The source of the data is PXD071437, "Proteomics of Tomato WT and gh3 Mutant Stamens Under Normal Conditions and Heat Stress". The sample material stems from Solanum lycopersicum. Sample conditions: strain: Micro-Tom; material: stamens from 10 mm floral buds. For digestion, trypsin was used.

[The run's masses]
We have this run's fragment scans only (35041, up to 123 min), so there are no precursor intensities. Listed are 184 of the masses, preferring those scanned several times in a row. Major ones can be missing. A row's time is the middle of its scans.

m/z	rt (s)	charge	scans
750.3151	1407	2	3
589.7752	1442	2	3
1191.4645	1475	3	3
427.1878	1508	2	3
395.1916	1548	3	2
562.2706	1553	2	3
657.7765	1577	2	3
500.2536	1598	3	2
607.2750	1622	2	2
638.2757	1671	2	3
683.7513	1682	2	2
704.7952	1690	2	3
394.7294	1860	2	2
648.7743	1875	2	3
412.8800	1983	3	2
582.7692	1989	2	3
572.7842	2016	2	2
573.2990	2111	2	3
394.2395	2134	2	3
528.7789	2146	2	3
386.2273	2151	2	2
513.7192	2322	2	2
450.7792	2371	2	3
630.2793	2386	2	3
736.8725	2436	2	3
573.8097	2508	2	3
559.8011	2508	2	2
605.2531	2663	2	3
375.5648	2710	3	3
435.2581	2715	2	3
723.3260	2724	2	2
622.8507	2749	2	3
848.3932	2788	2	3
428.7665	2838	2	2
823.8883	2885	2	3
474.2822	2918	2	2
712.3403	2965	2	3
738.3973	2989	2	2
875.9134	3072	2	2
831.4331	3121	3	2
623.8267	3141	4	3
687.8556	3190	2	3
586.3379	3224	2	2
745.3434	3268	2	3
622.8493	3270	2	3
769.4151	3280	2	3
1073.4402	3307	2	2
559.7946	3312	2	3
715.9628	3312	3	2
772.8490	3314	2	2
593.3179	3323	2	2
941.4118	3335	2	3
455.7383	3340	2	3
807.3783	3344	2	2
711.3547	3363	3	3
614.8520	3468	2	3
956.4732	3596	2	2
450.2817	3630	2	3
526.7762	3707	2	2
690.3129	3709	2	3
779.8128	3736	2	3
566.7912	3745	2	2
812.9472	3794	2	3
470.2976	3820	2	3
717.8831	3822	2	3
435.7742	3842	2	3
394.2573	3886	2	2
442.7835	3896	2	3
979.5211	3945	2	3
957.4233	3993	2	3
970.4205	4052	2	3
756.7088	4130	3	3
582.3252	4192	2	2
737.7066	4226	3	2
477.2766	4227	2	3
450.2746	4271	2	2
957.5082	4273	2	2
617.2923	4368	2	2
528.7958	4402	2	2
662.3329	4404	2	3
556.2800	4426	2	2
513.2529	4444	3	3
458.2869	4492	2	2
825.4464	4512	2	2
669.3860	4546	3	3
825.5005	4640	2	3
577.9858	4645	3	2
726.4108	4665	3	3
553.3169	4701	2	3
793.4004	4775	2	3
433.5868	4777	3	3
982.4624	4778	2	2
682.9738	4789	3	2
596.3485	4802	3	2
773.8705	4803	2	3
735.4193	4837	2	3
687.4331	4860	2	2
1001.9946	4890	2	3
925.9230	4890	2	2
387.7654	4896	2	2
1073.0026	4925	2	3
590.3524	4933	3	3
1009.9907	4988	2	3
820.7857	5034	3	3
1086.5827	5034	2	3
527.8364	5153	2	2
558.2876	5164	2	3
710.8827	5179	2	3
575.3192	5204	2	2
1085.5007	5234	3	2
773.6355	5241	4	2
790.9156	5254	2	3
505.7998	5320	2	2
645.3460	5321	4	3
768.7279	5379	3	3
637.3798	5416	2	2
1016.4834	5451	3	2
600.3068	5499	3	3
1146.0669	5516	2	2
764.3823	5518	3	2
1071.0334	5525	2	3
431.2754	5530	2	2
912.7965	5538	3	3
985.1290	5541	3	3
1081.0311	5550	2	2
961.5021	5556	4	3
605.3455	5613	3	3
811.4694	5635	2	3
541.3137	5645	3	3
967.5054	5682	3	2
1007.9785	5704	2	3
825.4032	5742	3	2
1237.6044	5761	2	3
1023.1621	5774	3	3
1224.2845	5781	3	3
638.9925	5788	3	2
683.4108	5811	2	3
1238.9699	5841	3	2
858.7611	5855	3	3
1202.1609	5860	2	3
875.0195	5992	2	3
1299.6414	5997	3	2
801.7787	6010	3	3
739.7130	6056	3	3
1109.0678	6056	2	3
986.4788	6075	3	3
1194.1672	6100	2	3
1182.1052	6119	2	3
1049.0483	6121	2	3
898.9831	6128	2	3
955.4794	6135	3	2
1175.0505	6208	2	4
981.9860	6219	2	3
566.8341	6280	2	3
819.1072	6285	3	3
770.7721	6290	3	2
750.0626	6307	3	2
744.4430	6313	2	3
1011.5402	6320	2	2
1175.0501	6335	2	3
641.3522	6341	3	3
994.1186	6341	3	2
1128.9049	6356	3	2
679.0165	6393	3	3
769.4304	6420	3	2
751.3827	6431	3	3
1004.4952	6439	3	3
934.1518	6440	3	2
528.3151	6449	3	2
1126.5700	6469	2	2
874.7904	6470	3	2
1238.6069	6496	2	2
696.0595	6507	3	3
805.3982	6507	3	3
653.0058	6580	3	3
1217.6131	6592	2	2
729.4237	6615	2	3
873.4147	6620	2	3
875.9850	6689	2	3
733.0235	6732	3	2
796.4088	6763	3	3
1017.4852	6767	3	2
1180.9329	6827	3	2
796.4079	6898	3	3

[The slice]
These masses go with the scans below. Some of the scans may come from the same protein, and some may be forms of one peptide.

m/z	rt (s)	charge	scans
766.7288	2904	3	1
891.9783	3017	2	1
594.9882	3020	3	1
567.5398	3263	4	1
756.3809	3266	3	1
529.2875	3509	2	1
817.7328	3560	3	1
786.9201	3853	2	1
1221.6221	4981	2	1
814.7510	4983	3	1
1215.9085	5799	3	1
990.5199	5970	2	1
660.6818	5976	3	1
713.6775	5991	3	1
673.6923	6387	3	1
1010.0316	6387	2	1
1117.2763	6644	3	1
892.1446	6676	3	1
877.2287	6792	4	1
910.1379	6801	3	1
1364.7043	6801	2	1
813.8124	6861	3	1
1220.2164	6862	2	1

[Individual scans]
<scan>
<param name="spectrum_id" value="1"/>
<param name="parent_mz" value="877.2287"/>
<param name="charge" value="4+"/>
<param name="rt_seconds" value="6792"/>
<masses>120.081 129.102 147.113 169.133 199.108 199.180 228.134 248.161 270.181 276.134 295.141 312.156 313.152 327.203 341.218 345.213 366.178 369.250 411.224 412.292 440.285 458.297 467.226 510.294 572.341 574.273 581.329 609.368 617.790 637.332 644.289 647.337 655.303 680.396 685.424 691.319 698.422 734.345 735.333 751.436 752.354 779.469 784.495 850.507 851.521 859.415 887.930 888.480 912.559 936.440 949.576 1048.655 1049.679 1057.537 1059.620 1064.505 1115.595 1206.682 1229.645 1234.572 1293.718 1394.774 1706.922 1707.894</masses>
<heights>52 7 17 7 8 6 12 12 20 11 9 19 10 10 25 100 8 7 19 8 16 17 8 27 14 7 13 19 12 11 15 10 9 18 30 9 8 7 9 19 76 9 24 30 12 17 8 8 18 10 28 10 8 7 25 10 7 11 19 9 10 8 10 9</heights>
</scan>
Best hit: VGLVAPVDVVVPPGNTGLDPSQTSFFQVLNIPTK
ID confidence: almost certain
Other possibilities: nothing close
Source protein: 60S acidic ribosomal protein P0 (LOC101261521, A0A3Q7HH02)
Peak labels: y1 (147.11), y2 (248.16), y3 (345.21), y4 (458.30), y5 (572.34), y6 (685.42), y7 (784.50), y8 (912.56), y9 (1059.62), y10 (1206.68), y11 (1293.72), y12 (1394.77), y15 (1706.92), y23^2+ (1229.65), b3 (270.18), b4 (369.25), b5 (440.29), b8 (751.44), b9 (850.51), b10 (949.58), y3-18 (327.20), a2 (129.10), a5 (412.29), PT internal (199.11), QV internal (228.13), FQ internal (276.13), PSQ-18 internal (295.14), PVD internal (312.16), PSQ internal (313.15), QVL internal (341.22), PPGN internal (366.18), PVDV internal (411.22), PPGNT internal (467.23), PVDVV internal (510.29), imm. F (120.08)

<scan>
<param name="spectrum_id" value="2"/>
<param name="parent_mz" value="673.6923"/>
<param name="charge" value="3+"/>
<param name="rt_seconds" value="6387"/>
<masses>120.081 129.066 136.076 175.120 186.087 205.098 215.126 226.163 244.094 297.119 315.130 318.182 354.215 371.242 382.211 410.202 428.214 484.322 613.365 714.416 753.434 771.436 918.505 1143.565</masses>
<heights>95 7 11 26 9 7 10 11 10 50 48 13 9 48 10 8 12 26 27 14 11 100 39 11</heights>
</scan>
Best hit: EGQIIGFLDQFGTELPVR
ID confidence: almost certain
Other possibilities: nothing close
Source protein: Lipoyl-binding domain-containing protein (LOC101263617, A0A3Q7GST8)
Peak labels: y1 (175.12), y3 (371.24), y4 (484.32), y5 (613.37), y6 (714.42), y7 (771.44), y8 (918.51), b3 (315.13), b4 (428.21), y3-17 (354.22), b3-18 (297.12), b4-18 (410.20), GQ internal (186.09), GF internal (205.10), DQ internal (244.09), IGF internal (318.18), imm. F (120.08)

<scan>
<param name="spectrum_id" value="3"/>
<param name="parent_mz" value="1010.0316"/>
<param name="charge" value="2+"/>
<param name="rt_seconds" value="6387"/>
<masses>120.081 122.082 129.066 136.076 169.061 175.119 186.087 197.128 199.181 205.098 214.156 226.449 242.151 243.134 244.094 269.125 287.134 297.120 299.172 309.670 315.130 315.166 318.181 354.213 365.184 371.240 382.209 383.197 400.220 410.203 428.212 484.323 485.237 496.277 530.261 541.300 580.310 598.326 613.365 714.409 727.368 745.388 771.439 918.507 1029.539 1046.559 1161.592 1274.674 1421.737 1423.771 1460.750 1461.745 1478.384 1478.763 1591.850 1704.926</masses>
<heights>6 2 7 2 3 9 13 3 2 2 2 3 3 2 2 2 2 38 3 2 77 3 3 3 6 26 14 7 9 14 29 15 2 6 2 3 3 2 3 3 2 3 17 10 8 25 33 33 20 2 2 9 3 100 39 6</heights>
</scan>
Same neutral mass as scan 2, at another charge and at about the same time. The peaks in common include scan 2's b4, y1, y3, y4, y5, y6, y7 and y8.
Best hit: EGQIIGFLDQFGTELPVR
ID confidence: almost certain
Other possibilities: nothing close
Source protein: Lipoyl-binding domain-containing protein (LOC101263617, A0A3Q7GST8)
Peak labels: y1 (175.12), y3 (371.24), y4 (484.32), y5 (613.37), y6 (714.41), y7 (771.44), y8 (918.51), y9 (1046.56), y10 (1161.59), y11 (1274.67), y12 (1421.74), y13 (1478.76), y14 (1591.85), y15 (1704.93), b3 (315.13), b4 (428.21), b5 (541.30), b6 (598.33), b7 (745.39), y3-17 (354.21), y9-17 (1029.54), y13-18 (1460.75), y13-17 (1461.75), b2-18 (169.06), b3-18 (297.12), b4-18 (410.20), b6-18 (580.31), b7-18 (727.37), a3 (287.13), a4 (400.22), GQ internal (186.09), PV internal (197.13), GF internal (205.10), QI-28 internal (214.16), QI internal (242.15), EL internal (243.13), DQ internal (244.09), GQI internal (299.17), IGF internal (318.18), imm. F (120.08)

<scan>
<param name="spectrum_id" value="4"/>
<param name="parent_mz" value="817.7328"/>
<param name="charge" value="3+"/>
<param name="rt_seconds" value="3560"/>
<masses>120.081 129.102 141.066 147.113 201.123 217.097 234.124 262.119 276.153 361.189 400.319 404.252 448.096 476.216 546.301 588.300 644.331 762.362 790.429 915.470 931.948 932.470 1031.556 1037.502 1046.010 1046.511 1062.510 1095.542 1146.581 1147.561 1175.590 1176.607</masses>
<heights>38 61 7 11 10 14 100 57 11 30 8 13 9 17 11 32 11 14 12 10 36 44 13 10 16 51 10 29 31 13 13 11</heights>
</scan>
Best hit: no peptide assigned

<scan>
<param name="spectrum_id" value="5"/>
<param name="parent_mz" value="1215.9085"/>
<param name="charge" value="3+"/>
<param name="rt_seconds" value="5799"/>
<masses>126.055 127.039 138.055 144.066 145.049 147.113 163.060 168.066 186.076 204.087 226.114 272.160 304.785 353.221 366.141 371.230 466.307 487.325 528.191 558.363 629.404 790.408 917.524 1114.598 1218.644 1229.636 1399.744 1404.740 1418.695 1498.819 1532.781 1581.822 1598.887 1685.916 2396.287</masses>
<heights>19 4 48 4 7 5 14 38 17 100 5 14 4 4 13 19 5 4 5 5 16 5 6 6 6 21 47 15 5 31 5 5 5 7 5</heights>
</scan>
Best hit: unidentified

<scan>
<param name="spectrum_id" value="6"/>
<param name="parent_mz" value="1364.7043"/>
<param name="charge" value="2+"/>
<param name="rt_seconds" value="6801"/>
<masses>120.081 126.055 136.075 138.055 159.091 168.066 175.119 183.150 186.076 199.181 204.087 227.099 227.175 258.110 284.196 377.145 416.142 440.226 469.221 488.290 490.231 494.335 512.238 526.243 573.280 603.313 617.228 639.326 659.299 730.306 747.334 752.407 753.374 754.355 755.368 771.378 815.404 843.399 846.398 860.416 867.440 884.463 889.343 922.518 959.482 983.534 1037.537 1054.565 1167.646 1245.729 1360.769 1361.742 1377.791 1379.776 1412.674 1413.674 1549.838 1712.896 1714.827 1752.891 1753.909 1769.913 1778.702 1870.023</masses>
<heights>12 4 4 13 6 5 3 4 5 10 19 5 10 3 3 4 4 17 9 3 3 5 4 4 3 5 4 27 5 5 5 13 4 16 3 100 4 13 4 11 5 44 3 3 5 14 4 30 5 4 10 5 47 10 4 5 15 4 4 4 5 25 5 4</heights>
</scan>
Best hit: ILFNDGEAVGYGDPLIAVLPSFHGIN
ID confidence: almost certain
Other possibilities: nothing close
Source protein: Lipoyl-binding domain-containing protein (LOC101263617, A0A3Q7GST8)
Peak labels: y4 (440.23), y7 (771.38), y8 (884.46), y9 (983.53), y10 (1054.57), y11 (1167.65), y13 (1377.79), y15 (1549.84), y16 (1712.90), y17 (1769.91), b2 (227.18), b4 (488.29), b5 (603.31), b8 (860.42), b9 (959.48), y7-18 (753.37), y7-17 (754.36), y8-17 (867.44), y10-17 (1037.54), y13-17 (1360.77), y17-17 (1752.89), b8-17 (843.40), a2 (199.18), GEA internal (258.11), IAV internal (284.20), FND internal (377.15), NDGE internal (416.14), PSFH internal (469.22), LFND internal (490.23), PLIAV internal (494.34), PSFHG internal (526.24), PSFHGI internal (639.33), imm. F (120.08), imm. Y (136.08), y17-17 isotope (1753.91)

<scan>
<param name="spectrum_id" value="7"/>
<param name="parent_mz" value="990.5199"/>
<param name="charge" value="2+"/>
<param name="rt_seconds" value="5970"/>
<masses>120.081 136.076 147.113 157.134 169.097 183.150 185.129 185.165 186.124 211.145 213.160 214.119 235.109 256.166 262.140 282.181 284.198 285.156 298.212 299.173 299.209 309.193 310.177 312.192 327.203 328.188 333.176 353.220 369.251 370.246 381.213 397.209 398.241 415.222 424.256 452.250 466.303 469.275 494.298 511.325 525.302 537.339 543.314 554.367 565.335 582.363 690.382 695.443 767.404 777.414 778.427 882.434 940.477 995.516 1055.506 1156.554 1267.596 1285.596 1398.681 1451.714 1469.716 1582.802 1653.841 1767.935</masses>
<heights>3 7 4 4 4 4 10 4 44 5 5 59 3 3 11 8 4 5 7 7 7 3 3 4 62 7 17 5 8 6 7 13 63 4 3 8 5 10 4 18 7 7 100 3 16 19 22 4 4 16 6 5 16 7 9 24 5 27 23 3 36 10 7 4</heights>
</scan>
Best hit: NVLAIAIETDYSFPLADK
ID confidence: almost certain
Other possibilities: nothing close
Source protein: 60S acidic ribosomal protein P0 (LOC101261521, A0A3Q7HH02)
Peak labels: y1 (147.11), y2 (262.14), y3 (333.18), y5 (543.31), y6 (690.38), y7 (777.41), y8 (940.48), y9 (1055.51), y10 (1156.55), y11 (1285.60), y12 (1398.68), y13 (1469.72), y14 (1582.80), y15 (1653.84), b2 (214.12), b3 (327.20), b4 (398.24), b5 (511.33), b6 (582.36), b7 (695.44), y5-18 (525.30), y11-18 (1267.60), y13-18 (1451.71), b3-18 (309.19), b3-17 (310.18), b4-17 (381.21), b5-17 (494.30), b6-17 (565.34), a2 (186.12), a3 (299.21), a4 (370.25), a6 (554.37), LA-28 internal (157.13), PL-28 internal (183.15), LA internal (185.13), VL-28 internal (185.17), PL internal (211.15), VL internal (213.16), SF internal (235.11), AIA internal (256.17), PLA internal (282.18), VLA internal (284.20), LAI internal (298.21), LAIA internal (369.25), PLAD internal (397.21), AIET internal (415.22), imm. F (120.08), imm. Y (136.08)

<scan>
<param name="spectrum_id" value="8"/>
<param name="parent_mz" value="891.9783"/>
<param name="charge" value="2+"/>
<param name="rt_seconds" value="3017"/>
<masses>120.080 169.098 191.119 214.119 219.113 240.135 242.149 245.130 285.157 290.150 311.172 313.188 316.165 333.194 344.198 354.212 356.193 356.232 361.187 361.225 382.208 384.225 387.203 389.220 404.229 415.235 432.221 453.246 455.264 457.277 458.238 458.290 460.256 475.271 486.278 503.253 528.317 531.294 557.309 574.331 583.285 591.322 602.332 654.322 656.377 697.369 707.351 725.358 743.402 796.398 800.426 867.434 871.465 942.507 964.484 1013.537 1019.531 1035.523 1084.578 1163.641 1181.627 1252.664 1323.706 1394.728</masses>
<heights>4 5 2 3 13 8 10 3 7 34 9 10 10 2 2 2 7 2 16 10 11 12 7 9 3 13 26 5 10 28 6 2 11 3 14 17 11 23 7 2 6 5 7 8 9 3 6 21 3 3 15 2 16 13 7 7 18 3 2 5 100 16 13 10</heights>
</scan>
Best hit: FAAVAAAPAAAAGSGAAPAAAK
ID confidence: almost certain
Other possibilities: nothing close
Source protein: 60S acidic ribosomal protein P0 (LOC101261521, A0A3Q7HH02)
Peak labels: y5 (457.28), y6 (528.32), y8 (656.38), y9 (743.40), y10 (800.43), y11 (871.47), y12 (942.51), y13 (1013.54), y14 (1084.58), y15 (1181.63), y15^2+ (591.32), y16 (1252.66), y17 (1323.71), y18 (1394.73), b2 (219.11), b3 (290.15), b4 (389.22), b5 (460.26), b6 (531.29), b7 (602.33), a2 (191.12), a4 (361.23), a7 (574.33), AP internal (169.10), AAA internal (214.12), AAP internal (240.14), AAV internal (242.15), AAAA internal (285.16), AAAP internal (311.17), AAVA internal (313.19), PAAAA internal (382.21), imm. F (120.08)

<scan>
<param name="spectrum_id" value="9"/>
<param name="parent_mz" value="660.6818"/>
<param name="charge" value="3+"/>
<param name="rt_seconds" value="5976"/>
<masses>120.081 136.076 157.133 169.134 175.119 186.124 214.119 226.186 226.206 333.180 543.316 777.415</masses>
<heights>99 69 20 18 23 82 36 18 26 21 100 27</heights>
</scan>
Same neutral mass as scan 7, in a different charge state and at about the same time. Shared peaks include that scan's b2, y3, y5 and y7.
Best hit: NVLAIAIETDYSFPLADK
ID confidence: about even
Other possibilities: nothing close
Source protein: 60S acidic ribosomal protein P0 (LOC101261521, A0A3Q7HH02), if the peptide is right
Peak labels: y3 (333.18), y5 (543.32), y7 (777.42), b2 (214.12), a2 (186.12), imm. F (120.08), imm. Y (136.08)

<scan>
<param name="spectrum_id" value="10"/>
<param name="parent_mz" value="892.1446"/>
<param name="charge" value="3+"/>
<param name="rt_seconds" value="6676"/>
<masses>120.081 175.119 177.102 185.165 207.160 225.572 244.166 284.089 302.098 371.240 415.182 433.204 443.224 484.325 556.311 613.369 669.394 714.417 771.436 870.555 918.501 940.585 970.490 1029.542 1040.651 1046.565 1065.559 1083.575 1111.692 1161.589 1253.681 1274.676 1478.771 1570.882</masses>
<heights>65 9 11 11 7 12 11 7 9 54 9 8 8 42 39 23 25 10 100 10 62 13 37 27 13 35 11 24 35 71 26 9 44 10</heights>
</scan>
Against scan 2, the neutral mass is about 655.36 Da heavier. The peaks in common include that scan's y1, y3, y4, y5, y6, y7 and y8. Moved by the same mass: that scan's b3 to 970.49 (b9 here), b4 to 1083.58 (b10 here).
Best hit: EGDIIKEGQIIGFLDQFGTELPVR
ID confidence: almost certain
Other possibilities: nothing close
Source protein: Lipoyl-binding domain-containing protein (LOC101263617, A0A3Q7GST8)
Peak labels: y1 (175.12), y3 (371.24), y4 (484.33), y5 (613.37), y6 (714.42), y7 (771.44), y8 (918.50), y9 (1046.57), y10 (1161.59), y11 (1274.68), y13 (1478.77), b3 (302.10), b4 (415.18), b9 (970.49), b10 (1083.58), b12 (1253.68), y9-17 (1029.54), b3-18 (284.09), b10-18 (1065.56), KEGQ internal (443.22), imm. F (120.08)

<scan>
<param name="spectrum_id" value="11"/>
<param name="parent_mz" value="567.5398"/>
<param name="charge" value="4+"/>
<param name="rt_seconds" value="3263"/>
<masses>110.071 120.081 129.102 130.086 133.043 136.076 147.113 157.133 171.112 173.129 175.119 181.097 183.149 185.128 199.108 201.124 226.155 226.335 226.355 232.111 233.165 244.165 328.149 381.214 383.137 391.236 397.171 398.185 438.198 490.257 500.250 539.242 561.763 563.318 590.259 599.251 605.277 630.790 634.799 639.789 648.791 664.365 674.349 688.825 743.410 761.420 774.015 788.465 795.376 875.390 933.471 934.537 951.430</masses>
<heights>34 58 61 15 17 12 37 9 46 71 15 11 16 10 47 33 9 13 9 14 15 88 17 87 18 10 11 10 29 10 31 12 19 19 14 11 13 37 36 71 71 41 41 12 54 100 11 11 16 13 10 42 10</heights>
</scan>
Best hit: SGDGNHKVPTESSPLPTATFPK
ID confidence: highly likely
Other possibilities: nothing close
Source protein: Lipoyl-binding domain-containing protein (LOC101263617, A0A3Q7GST8)
Peak labels: y1 (147.11), y2 (244.17), y3 (391.24), y5 (563.32), y6 (664.37), y7 (761.42), y7^2+ (381.21), b8 (795.38), b8^2+ (398.19), b11^2+ (561.76), b12^2+ (605.28), b13^2+ (648.79), y1-18 (129.10), y1-17 (130.09), y2-18 (226.16), y7-18 (743.41), b9-17 (875.39), b9-17^2+ (438.20), b13-18^2+ (639.79), PT-28 internal (171.11), PT-18 internal (181.10), PT internal (199.11), PTE internal (328.15), imm. H (110.07), imm. F (120.08)

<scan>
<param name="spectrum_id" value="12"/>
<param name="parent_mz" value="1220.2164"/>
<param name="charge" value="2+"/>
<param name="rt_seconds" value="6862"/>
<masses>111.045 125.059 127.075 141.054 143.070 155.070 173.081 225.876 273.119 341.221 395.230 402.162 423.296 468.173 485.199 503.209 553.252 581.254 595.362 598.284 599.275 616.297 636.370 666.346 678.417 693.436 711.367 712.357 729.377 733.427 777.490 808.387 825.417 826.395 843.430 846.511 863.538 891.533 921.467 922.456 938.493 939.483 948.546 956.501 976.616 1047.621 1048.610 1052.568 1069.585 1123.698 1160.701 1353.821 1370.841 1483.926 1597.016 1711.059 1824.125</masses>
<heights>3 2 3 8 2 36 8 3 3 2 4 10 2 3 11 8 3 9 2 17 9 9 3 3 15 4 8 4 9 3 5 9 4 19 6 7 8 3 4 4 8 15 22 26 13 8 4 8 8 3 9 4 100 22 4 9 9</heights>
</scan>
Best hit: TGNETILNLIPLLVGNVGLIFTK
ID confidence: almost certain
Other possibilities: nothing close
Source protein: 60S acidic ribosomal protein P0 (LOC101261521, A0A3Q7HH02)
Peak labels: y3 (395.23), y6 (678.42), y7 (777.49), y8 (891.53), y9 (948.55), y10 (1047.62), y11 (1160.70), y13 (1370.84), y14 (1483.93), y15 (1597.02), y16 (1711.06), y17 (1824.13), b3 (273.12), b4 (402.16), b5 (503.21), b6 (616.30), b7 (729.38), b8 (843.43), b9 (956.50), b10 (1069.59), y13-17 (1353.82), b5-18 (485.20), b6-18 (598.28), b6-17 (599.28), b7-18 (711.37), b7-17 (712.36), b8-18 (825.42), b8-17 (826.40), b9-18 (938.49), b9-17 (939.48), b10-17 (1052.57), ILN internal (341.22), PLLV internal (423.30)

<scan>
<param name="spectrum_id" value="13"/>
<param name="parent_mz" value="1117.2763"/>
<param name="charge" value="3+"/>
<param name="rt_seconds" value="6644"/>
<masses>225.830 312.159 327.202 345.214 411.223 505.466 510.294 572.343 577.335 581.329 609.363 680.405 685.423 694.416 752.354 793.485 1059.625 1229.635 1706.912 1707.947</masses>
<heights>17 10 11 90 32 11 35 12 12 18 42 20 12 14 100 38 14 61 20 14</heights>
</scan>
Relative to scan 1, the neutral mass is about 156.08 Da lighter. Shared peaks include that scan's y3, y5, y6, y9, y15 and y23^2+. Shifted by that mass: scan 1's b9 to 694.42 (b7 here), b10 to 793.49 (b8 here).
Best hit: LVAPVDVVVPPGNTGLDPSQTSFFQVLNIPTK
ID confidence: highly likely
Other possibilities: nothing close
Source protein: 60S acidic ribosomal protein P0 (LOC101261521, A0A3Q7HH02)
Peak labels: y3 (345.21), y5 (572.34), y6 (685.42), y9 (1059.63), y15 (1706.91), y23^2+ (1229.64), b7 (694.42), b8 (793.49), y3-18 (327.20), b6-18 (577.34), PVD internal (312.16), PVDV internal (411.22), PVDVV internal (510.29), PVDVVV internal (609.36)

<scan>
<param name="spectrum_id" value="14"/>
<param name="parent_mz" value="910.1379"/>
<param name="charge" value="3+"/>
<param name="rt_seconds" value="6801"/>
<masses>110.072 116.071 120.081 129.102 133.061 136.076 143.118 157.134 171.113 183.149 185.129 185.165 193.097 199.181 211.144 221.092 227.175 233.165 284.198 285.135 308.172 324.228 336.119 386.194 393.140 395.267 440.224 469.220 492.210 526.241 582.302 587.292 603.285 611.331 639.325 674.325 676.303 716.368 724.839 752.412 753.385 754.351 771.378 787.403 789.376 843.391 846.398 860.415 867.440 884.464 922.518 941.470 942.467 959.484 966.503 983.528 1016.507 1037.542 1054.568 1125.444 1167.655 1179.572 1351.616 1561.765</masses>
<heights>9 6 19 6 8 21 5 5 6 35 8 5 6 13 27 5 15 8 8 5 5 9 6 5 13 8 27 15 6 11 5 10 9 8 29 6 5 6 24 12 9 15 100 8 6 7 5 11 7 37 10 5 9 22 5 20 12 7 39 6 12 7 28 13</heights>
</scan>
Same neutral mass as scan 6, in a different charge state and at about the same time. Recurring here: that scan's b8, b9, y4, y7, y8, y9, y10 and y11.
Best hit: ILFNDGEAVGYGDPLIAVLPSFHGIN
ID confidence: almost certain
Other possibilities: nothing close
Source protein: Lipoyl-binding domain-containing protein (LOC101263617, A0A3Q7GST8)
Peak labels: y1 (133.06), y4 (440.22), y5 (587.29), y6 (674.33), y7 (771.38), y7^2+ (386.19), y8 (884.46), y9 (983.53), y10 (1054.57), y11 (1167.66), b2 (227.18), b7 (789.38), b8 (860.42), b9 (959.48), b10 (1016.51), b11 (1179.57), b13 (1351.62), b15 (1561.77), y7-17 (754.35), y8-17 (867.44), y9-17 (966.50), y10-17 (1037.54), b8-17 (843.39), b9-18 (941.47), b9-17 (942.47), a2 (199.18), AV-28 internal (143.12), IA-28 internal (157.13), AV internal (171.11), PL-28 internal (183.15), IA internal (185.13), GY-28 internal (193.10), PL internal (211.14), GY internal (221.09), IAV internal (284.20), FH internal (285.14), HGI internal (308.17), PLI internal (324.23), YGD internal (336.12), GYGD internal (393.14), PLIA internal (395.27), PSFH internal (469.22), PSFHG internal (526.24), PSFHGI internal (639.33), imm. H (110.07), imm. F (120.08), imm. Y (136.08)

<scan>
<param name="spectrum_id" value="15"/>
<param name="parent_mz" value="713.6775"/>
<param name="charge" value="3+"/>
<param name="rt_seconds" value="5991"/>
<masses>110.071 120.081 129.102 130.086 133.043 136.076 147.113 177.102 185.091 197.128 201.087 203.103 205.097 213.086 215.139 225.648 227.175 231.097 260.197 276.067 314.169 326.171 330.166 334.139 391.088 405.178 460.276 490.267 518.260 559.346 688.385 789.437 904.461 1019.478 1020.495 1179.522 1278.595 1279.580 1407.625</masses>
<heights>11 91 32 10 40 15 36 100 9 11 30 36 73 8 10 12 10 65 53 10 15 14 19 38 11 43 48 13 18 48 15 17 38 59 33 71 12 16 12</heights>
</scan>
Best hit: GFEALITEVC(+57.02)DDTEVAELK
ID confidence: almost certain
Other possibilities: nothing close
Source protein: Lipoyl-binding domain-containing protein (LOC101263617, A0A3Q7GST8)
Peak labels: y1 (147.11), y2 (260.20), y4 (460.28), y5 (559.35), y6 (688.39), y7 (789.44), y8 (904.46), y9 (1019.48), y10 (1179.52), y11 (1278.60), y12 (1407.63), b2 (205.10), b3 (334.14), b4 (405.18), b5 (518.26), y1-18 (129.10), y1-17 (130.09), a2 (177.10), a5 (490.27), IT-18 internal (197.13), EA internal (201.09), TE-28 internal (203.10), TE-18 internal (213.09), IT internal (215.14), LI internal (227.18), TE internal (231.10), EAL internal (314.17), TEV internal (330.17), C(+57.02)DD internal (391.09), imm. F (120.08), imm. C(cam) (133.04)

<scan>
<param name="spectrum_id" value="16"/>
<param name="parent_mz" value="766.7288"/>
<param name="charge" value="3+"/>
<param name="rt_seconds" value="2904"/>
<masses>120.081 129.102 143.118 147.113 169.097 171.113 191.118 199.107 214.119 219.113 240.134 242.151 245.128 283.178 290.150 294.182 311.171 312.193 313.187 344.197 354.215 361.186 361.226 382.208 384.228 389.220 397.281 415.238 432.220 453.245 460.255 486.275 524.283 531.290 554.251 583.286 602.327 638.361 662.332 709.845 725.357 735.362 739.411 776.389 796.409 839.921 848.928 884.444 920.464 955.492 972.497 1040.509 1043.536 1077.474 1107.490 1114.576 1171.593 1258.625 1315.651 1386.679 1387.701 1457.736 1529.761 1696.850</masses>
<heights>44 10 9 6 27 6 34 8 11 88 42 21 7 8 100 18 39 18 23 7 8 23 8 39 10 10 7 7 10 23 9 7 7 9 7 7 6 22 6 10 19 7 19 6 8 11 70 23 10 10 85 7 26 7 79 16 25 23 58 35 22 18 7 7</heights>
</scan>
Relative to scan 8, the neutral mass is about 515.22 Da heavier. Recurring here: scan 8's b2, b3, b4, b5, b6 and b7. Shifted by that mass: that scan's y5 to 972.50 (y9 here), y6 to 1043.54 (y10 here), y8 to 1171.59 (y12 here), y9 to 1258.63 (y13 here), y10 to 1315.65 (y14 here).
Best hit: FAAVAAAPAAAAGSGAAPAAAKEEEK
ID confidence: almost certain
Other possibilities: nothing close
Source protein: 60S acidic ribosomal protein P0 (LOC101261521, A0A3Q7HH02)
Peak labels: y1 (147.11), y5 (662.33), y9 (972.50), y10 (1043.54), y11 (1114.58), y12 (1171.59), y13 (1258.63), y14 (1315.65), y15 (1386.68), y16 (1457.74), y19 (1696.85), y19^2+ (848.93), y20^2+ (884.44), y22^2+ (955.49), b2 (219.11), b3 (290.15), b4 (389.22), b5 (460.26), b6 (531.29), b7 (602.33), y1-18 (129.10), y19-18^2+ (839.92), a2 (191.12), a4 (361.23), AV-28 internal (143.12), AP internal (169.10), AV internal (171.11), AAA internal (214.12), AAP internal (240.13), AAV internal (242.15), AAAP internal (311.17), AAVA internal (313.19), PAAAA internal (382.21), imm. F (120.08)

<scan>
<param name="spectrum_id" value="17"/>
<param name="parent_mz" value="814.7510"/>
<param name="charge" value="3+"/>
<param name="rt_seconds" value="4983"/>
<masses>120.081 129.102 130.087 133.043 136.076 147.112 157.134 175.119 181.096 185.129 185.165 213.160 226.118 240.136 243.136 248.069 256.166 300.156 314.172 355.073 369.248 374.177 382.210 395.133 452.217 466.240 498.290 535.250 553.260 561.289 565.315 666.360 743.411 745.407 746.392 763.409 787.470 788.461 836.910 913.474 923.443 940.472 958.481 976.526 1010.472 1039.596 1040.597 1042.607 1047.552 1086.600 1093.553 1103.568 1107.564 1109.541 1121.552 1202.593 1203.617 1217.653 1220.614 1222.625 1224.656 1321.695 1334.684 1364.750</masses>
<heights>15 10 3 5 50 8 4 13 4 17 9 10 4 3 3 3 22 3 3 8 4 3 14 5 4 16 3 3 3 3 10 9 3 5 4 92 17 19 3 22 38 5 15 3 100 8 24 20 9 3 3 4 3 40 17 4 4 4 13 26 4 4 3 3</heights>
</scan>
Best hit: LAALESTGASGYVLVSC(+57.02)PTVGSFR
ID confidence: almost certain
Other possibilities: nothing close
Source protein: Lipoyl-binding domain-containing protein (LOC101263617, A0A3Q7GST8)
Peak labels: y1 (175.12), y4 (466.24), y5 (565.32), y6 (666.36), y7 (763.41), y7^2+ (382.21), y8 (923.44), y9 (1010.47), y10 (1109.54), y11 (1222.63), y12 (1321.70), b2 (185.13), b3 (256.17), b4 (369.25), b5 (498.29), b11 (958.48), b12 (1121.55), b13 (1220.61), y7-18 (745.41), y7-17 (746.39), b11-18 (940.47), b13-18 (1202.59), a2 (157.13), a12 (1093.55), VL-28 internal (185.17), VL internal (213.16), LE internal (243.14), SC(+57.02) internal (248.07), ALE internal (314.17), imm. F (120.08), imm. C(cam) (133.04), imm. Y (136.08)

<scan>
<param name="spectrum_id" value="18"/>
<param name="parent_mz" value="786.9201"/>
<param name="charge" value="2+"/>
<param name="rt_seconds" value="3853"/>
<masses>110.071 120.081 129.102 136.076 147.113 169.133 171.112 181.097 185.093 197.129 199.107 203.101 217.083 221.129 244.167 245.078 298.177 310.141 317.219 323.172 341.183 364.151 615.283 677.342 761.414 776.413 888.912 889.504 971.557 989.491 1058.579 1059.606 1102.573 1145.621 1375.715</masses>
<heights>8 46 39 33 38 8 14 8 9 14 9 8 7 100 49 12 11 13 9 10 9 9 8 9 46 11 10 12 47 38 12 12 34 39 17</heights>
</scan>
Best hit: VPTESSPLPTATFPK at M+1
ID confidence: almost certain
Other possibilities: nothing close
Source protein: Lipoyl-binding domain-containing protein (LOC101263617, A0A3Q7GST8)
Peak labels: y1 (147.11), y2 (244.17), y7 (761.41), y9 (971.56), y10 (1058.58), y11 (1145.62), y13 (1375.72), b2 (197.13), b3 (298.18), y1-18 (129.10), a2 (169.13), PT-28 internal (171.11), PT-18 internal (181.10), SP internal (185.09), PT internal (199.11), ES internal (217.08), imm. F (120.08)

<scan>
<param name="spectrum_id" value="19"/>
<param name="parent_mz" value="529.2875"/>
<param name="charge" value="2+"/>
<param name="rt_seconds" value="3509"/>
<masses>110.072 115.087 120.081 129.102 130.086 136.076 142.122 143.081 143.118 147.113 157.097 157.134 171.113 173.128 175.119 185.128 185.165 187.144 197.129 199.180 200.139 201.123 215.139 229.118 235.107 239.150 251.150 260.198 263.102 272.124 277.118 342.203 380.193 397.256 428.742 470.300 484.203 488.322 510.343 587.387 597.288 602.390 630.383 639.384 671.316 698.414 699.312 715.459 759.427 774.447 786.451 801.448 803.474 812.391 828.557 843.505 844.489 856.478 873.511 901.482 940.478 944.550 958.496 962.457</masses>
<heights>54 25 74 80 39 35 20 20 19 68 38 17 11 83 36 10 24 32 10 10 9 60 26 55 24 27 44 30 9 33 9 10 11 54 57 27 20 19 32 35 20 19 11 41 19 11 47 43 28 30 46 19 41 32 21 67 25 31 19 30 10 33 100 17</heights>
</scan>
Best hit: VGDFELHLK
ID confidence: almost certain
Other possibilities: nothing close
Source protein: Lipoyl-binding domain-containing protein (LOC101263617, A0A3Q7GST8)
Peak labels: y1 (147.11), y2 (260.20), y3 (397.26), y4 (510.34), y5 (639.38), y6 (786.45), y7 (901.48), y8 (958.50), b2 (157.10), b3 (272.12), y1-17 (130.09), y8-18 (940.48), a2 (129.10), ELH internal (380.19), imm. H (110.07), imm. F (120.08)

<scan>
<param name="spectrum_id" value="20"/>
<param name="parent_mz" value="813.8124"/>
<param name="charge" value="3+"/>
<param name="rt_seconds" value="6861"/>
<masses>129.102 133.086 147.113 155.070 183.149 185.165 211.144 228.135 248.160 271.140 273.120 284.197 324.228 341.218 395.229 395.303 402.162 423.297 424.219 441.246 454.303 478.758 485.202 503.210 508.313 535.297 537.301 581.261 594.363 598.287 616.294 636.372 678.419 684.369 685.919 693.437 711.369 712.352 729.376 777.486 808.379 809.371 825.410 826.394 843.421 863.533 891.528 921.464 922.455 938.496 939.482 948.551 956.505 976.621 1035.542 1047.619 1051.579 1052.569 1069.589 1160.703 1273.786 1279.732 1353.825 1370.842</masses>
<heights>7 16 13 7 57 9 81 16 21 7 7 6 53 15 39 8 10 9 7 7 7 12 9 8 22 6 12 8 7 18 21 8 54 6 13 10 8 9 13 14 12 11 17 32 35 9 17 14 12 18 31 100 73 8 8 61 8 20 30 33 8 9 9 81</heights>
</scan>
Same neutral mass as scan 12, in a different charge state and at about the same time. The peaks in common include scan 12's y3, y6, y7, y8, y9, y10, y11 and y13.
Best hit: TGNETILNLIPLLVGNVGLIFTK
ID confidence: almost certain
Other possibilities: nothing close
Source protein: 60S acidic ribosomal protein P0 (LOC101261521, A0A3Q7HH02)
Peak labels: y1 (147.11), y2 (248.16), y3 (395.23), y4 (508.31), y6 (678.42), y7 (777.49), y8 (891.53), y9 (948.55), y10 (1047.62), y11 (1160.70), y12 (1273.79), y13 (1370.84), y13^2+ (685.92), b3 (273.12), b4 (402.16), b5 (503.21), b6 (616.29), b7 (729.38), b8 (843.42), b9 (956.51), b10 (1069.59), b12 (1279.73), y1-18 (129.10), y13-17 (1353.83), b5-18 (485.20), b6-18 (598.29), b7-18 (711.37), b7-17 (712.35), b8-18 (825.41), b8-17 (826.39), b9-18 (938.50), b9-17 (939.48), b10-18 (1051.58), b10-17 (1052.57), IP-28 internal (183.15), IP internal (211.14), LN internal (228.14), VGN internal (271.14), GLI internal (284.20), LIP internal (324.23), ILN internal (341.22), PLLV internal (423.30), ILNL internal (454.30), PLLVGN internal (594.36)

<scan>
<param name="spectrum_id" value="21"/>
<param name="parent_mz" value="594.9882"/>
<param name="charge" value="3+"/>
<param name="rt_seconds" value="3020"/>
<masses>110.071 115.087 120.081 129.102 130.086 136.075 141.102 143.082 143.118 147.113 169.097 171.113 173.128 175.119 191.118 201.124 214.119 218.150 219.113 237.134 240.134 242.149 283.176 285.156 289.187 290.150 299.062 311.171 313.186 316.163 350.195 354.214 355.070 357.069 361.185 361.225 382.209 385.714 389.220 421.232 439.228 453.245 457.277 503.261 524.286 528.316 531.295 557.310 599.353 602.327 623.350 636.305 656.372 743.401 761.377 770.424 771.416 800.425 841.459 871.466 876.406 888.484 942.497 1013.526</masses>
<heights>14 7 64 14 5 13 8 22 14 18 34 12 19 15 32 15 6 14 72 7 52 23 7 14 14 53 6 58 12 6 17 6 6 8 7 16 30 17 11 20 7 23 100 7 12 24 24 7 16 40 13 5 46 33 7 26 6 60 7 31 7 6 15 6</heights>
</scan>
The same neutral mass as scan 8, in a different charge state and at about the same time. The peaks in common include scan 8's y5, y6, y8, y9, y10, y11, y12 and y13.
Best hit: FAAVAAAPAAAAGSGAAPAAAK
ID confidence: almost certain
Other possibilities: nothing close
Source protein: 60S acidic ribosomal protein P0 (LOC101261521, A0A3Q7HH02)
Peak labels: y1 (147.11), y2 (218.15), y3 (289.19), y5 (457.28), y6 (528.32), y7 (599.35), y8 (656.37), y9 (743.40), y10 (800.43), y11 (871.47), y12 (942.50), y13 (1013.53), b2 (219.11), b3 (290.15), b4 (389.22), b6 (531.30), b7 (602.33), b9 (770.42), b10 (841.46), y1-18 (129.10), y1-17 (130.09), y2-17 (201.12), a2 (191.12), a4 (361.23), AA-28 internal (115.09), AP-28 internal (141.10), AA internal (143.08), AV-28 internal (143.12), AP internal (169.10), AV internal (171.11), AAA internal (214.12), AAP internal (240.13), AAV internal (242.15), AAAA internal (285.16), AAAP internal (311.17), AAVA internal (313.19), PAAAA internal (382.21), PAAAAG internal (439.23), imm. F (120.08)

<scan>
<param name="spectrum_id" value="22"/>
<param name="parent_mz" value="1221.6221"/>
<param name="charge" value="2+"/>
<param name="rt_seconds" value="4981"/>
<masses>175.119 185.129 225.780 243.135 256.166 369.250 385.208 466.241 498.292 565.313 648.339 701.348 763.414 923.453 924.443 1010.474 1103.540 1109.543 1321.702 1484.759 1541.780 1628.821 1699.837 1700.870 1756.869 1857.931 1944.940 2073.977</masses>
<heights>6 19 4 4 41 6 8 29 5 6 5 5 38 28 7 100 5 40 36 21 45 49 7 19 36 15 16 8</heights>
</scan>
Same neutral mass as scan 17, in a different charge state and at about the same time. Recurring here: that scan's b5, y1, y4, y5, y7, y9, y10 and y12.
Best hit: LAALESTGASGYVLVSC(+57.02)PTVGSFR
ID confidence: almost certain
Other possibilities: nothing close
Source protein: Lipoyl-binding domain-containing protein (LOC101263617, A0A3Q7GST8)
Peak labels: y1 (175.12), y4 (466.24), y5 (565.31), y7 (763.41), y9 (1010.47), y10 (1109.54), y12 (1321.70), y13 (1484.76), y14 (1541.78), y15 (1628.82), y16 (1699.84), y17 (1756.87), y18 (1857.93), y19 (1944.94), y20 (2073.98), b2 (185.13), b3 (256.17), b4 (369.25), b5 (498.29), b12-18 (1103.54), LE internal (243.14), AALE internal (385.21)

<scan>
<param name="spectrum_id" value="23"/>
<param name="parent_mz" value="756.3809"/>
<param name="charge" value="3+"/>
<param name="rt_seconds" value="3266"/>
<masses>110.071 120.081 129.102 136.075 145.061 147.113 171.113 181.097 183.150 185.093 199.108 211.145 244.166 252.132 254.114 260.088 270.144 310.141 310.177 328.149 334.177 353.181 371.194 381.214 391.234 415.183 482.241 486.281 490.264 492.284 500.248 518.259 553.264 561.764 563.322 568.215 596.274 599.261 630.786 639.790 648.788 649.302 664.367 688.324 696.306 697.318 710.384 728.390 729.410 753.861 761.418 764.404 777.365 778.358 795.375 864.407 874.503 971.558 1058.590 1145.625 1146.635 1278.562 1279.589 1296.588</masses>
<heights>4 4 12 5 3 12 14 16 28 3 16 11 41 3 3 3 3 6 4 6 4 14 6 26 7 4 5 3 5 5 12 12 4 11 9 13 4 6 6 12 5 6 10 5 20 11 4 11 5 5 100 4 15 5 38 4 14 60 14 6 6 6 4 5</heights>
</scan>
Same neutral mass as scan 11, in a different charge state and at about the same time. The peaks in common include that scan's b13^2+, y1, y2, y3, y5, y6, y7 and y7^2+.
Best hit: SGDGNHKVPTESSPLPTATFPK
ID confidence: almost certain
Other possibilities: nothing close
Source protein: Lipoyl-binding domain-containing protein (LOC101263617, A0A3Q7GST8)
Peak labels: y1 (147.11), y2 (244.17), y3 (391.23), y4 (492.28), y5 (563.32), y6 (664.37), y7 (761.42), y7^2+ (381.21), y8 (874.50), y9 (971.56), y9^2+ (486.28), y10 (1058.59), y11 (1145.63), b2 (145.06), b3 (260.09), b6 (568.22), b7 (696.31), b8 (795.38), b11^2+ (561.76), b13 (1296.59), b13^2+ (648.79), b14^2+ (697.32), b15^2+ (753.86), y1-18 (129.10), b8-18 (777.37), b8-17 (778.36), b12-18^2+ (596.27), b13-18 (1278.56), b13-18^2+ (639.79), b14-18^2+ (688.32), PT-28 internal (171.11), PT-18 internal (181.10), PL-28 internal (183.15), SP internal (185.09), PT internal (199.11), PL internal (211.15), PTA-18 internal (252.13), PTA internal (270.14), PTE-18 internal (310.14), PTE internal (328.15), PTAT internal (371.19), PTES internal (415.18), PTATF internal (518.26), imm. H (110.07), imm. F (120.08), y11 isotope (1146.64)

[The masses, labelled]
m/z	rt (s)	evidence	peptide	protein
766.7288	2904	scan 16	FAAVAAAPAAAAGSGAAPAAAKEEEK	60S acidic ribosomal protein P0 (A0A3Q7HH02)
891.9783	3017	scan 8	FAAVAAAPAAAAGSGAAPAAAK	60S acidic ribosomal protein P0 (A0A3Q7HH02)
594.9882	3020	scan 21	FAAVAAAPAAAAGSGAAPAAAK	60S acidic ribosomal protein P0 (A0A3Q7HH02)
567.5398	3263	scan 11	SGDGNHKVPTESSPLPTATFPK	Lipoyl-binding domain-containing protein (A0A3Q7GST8)
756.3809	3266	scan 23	SGDGNHKVPTESSPLPTATFPK	Lipoyl-binding domain-containing protein (A0A3Q7GST8)
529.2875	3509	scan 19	VGDFELHLK	Lipoyl-binding domain-containing protein (A0A3Q7GST8)
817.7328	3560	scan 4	unassigned	-
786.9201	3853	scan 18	VPTESSPLPTATFPK at M+1	Lipoyl-binding domain-containing protein (A0A3Q7GST8)
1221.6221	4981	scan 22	LAALESTGASGYVLVSC(+57.02)PTVGSFR	Lipoyl-binding domain-containing protein (A0A3Q7GST8)
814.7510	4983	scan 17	LAALESTGASGYVLVSC(+57.02)PTVGSFR	Lipoyl-binding domain-containing protein (A0A3Q7GST8)
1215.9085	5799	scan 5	unassigned	-
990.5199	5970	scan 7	NVLAIAIETDYSFPLADK	60S acidic ribosomal protein P0 (A0A3Q7HH02)
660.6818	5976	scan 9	NVLAIAIETDYSFPLADK (uncertain)	60S acidic ribosomal protein P0 (A0A3Q7HH02), if the peptide is right
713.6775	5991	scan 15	GFEALITEVC(+57.02)DDTEVAELK	Lipoyl-binding domain-containing protein (A0A3Q7GST8)
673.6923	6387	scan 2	EGQIIGFLDQFGTELPVR	Lipoyl-binding domain-containing protein (A0A3Q7GST8)
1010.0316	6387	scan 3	EGQIIGFLDQFGTELPVR	Lipoyl-binding domain-containing protein (A0A3Q7GST8)
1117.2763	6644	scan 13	LVAPVDVVVPPGNTGLDPSQTSFFQVLNIPTK	60S acidic ribosomal protein P0 (A0A3Q7HH02)
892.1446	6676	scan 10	EGDIIKEGQIIGFLDQFGTELPVR	Lipoyl-binding domain-containing protein (A0A3Q7GST8)
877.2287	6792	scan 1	VGLVAPVDVVVPPGNTGLDPSQTSFFQVLNIPTK	60S acidic ribosomal protein P0 (A0A3Q7HH02)
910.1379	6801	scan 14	ILFNDGEAVGYGDPLIAVLPSFHGIN	Lipoyl-binding domain-containing protein (A0A3Q7GST8)
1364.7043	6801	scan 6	ILFNDGEAVGYGDPLIAVLPSFHGIN	Lipoyl-binding domain-containing protein (A0A3Q7GST8)
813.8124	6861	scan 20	TGNETILNLIPLLVGNVGLIFTK	60S acidic ribosomal protein P0 (A0A3Q7HH02)
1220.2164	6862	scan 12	TGNETILNLIPLLVGNVGLIFTK	60S acidic ribosomal protein P0 (A0A3Q7HH02)

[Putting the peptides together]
- Scans 1, 7, 8, 12, 13, 16, 20 and 21: 6 peptides of 60S acidic ribosomal protein P0 (LOC101261521, A0A3Q7HH02). These scans cover residues 73-95, 116-149, 250-267 and 278-303 of its 321 residues. Scan 9 may belong here too.
- Scans 2, 3, 6, 10, 11, 14, 15, 17, 18, 19, 22 and 23: 8 peptides of Lipoyl-binding domain-containing protein (LOC101263617, A0A3Q7GST8). These scans cover residues 80-120, 123-131, 193-216, 232-255 and 265-290 of its 290 residues.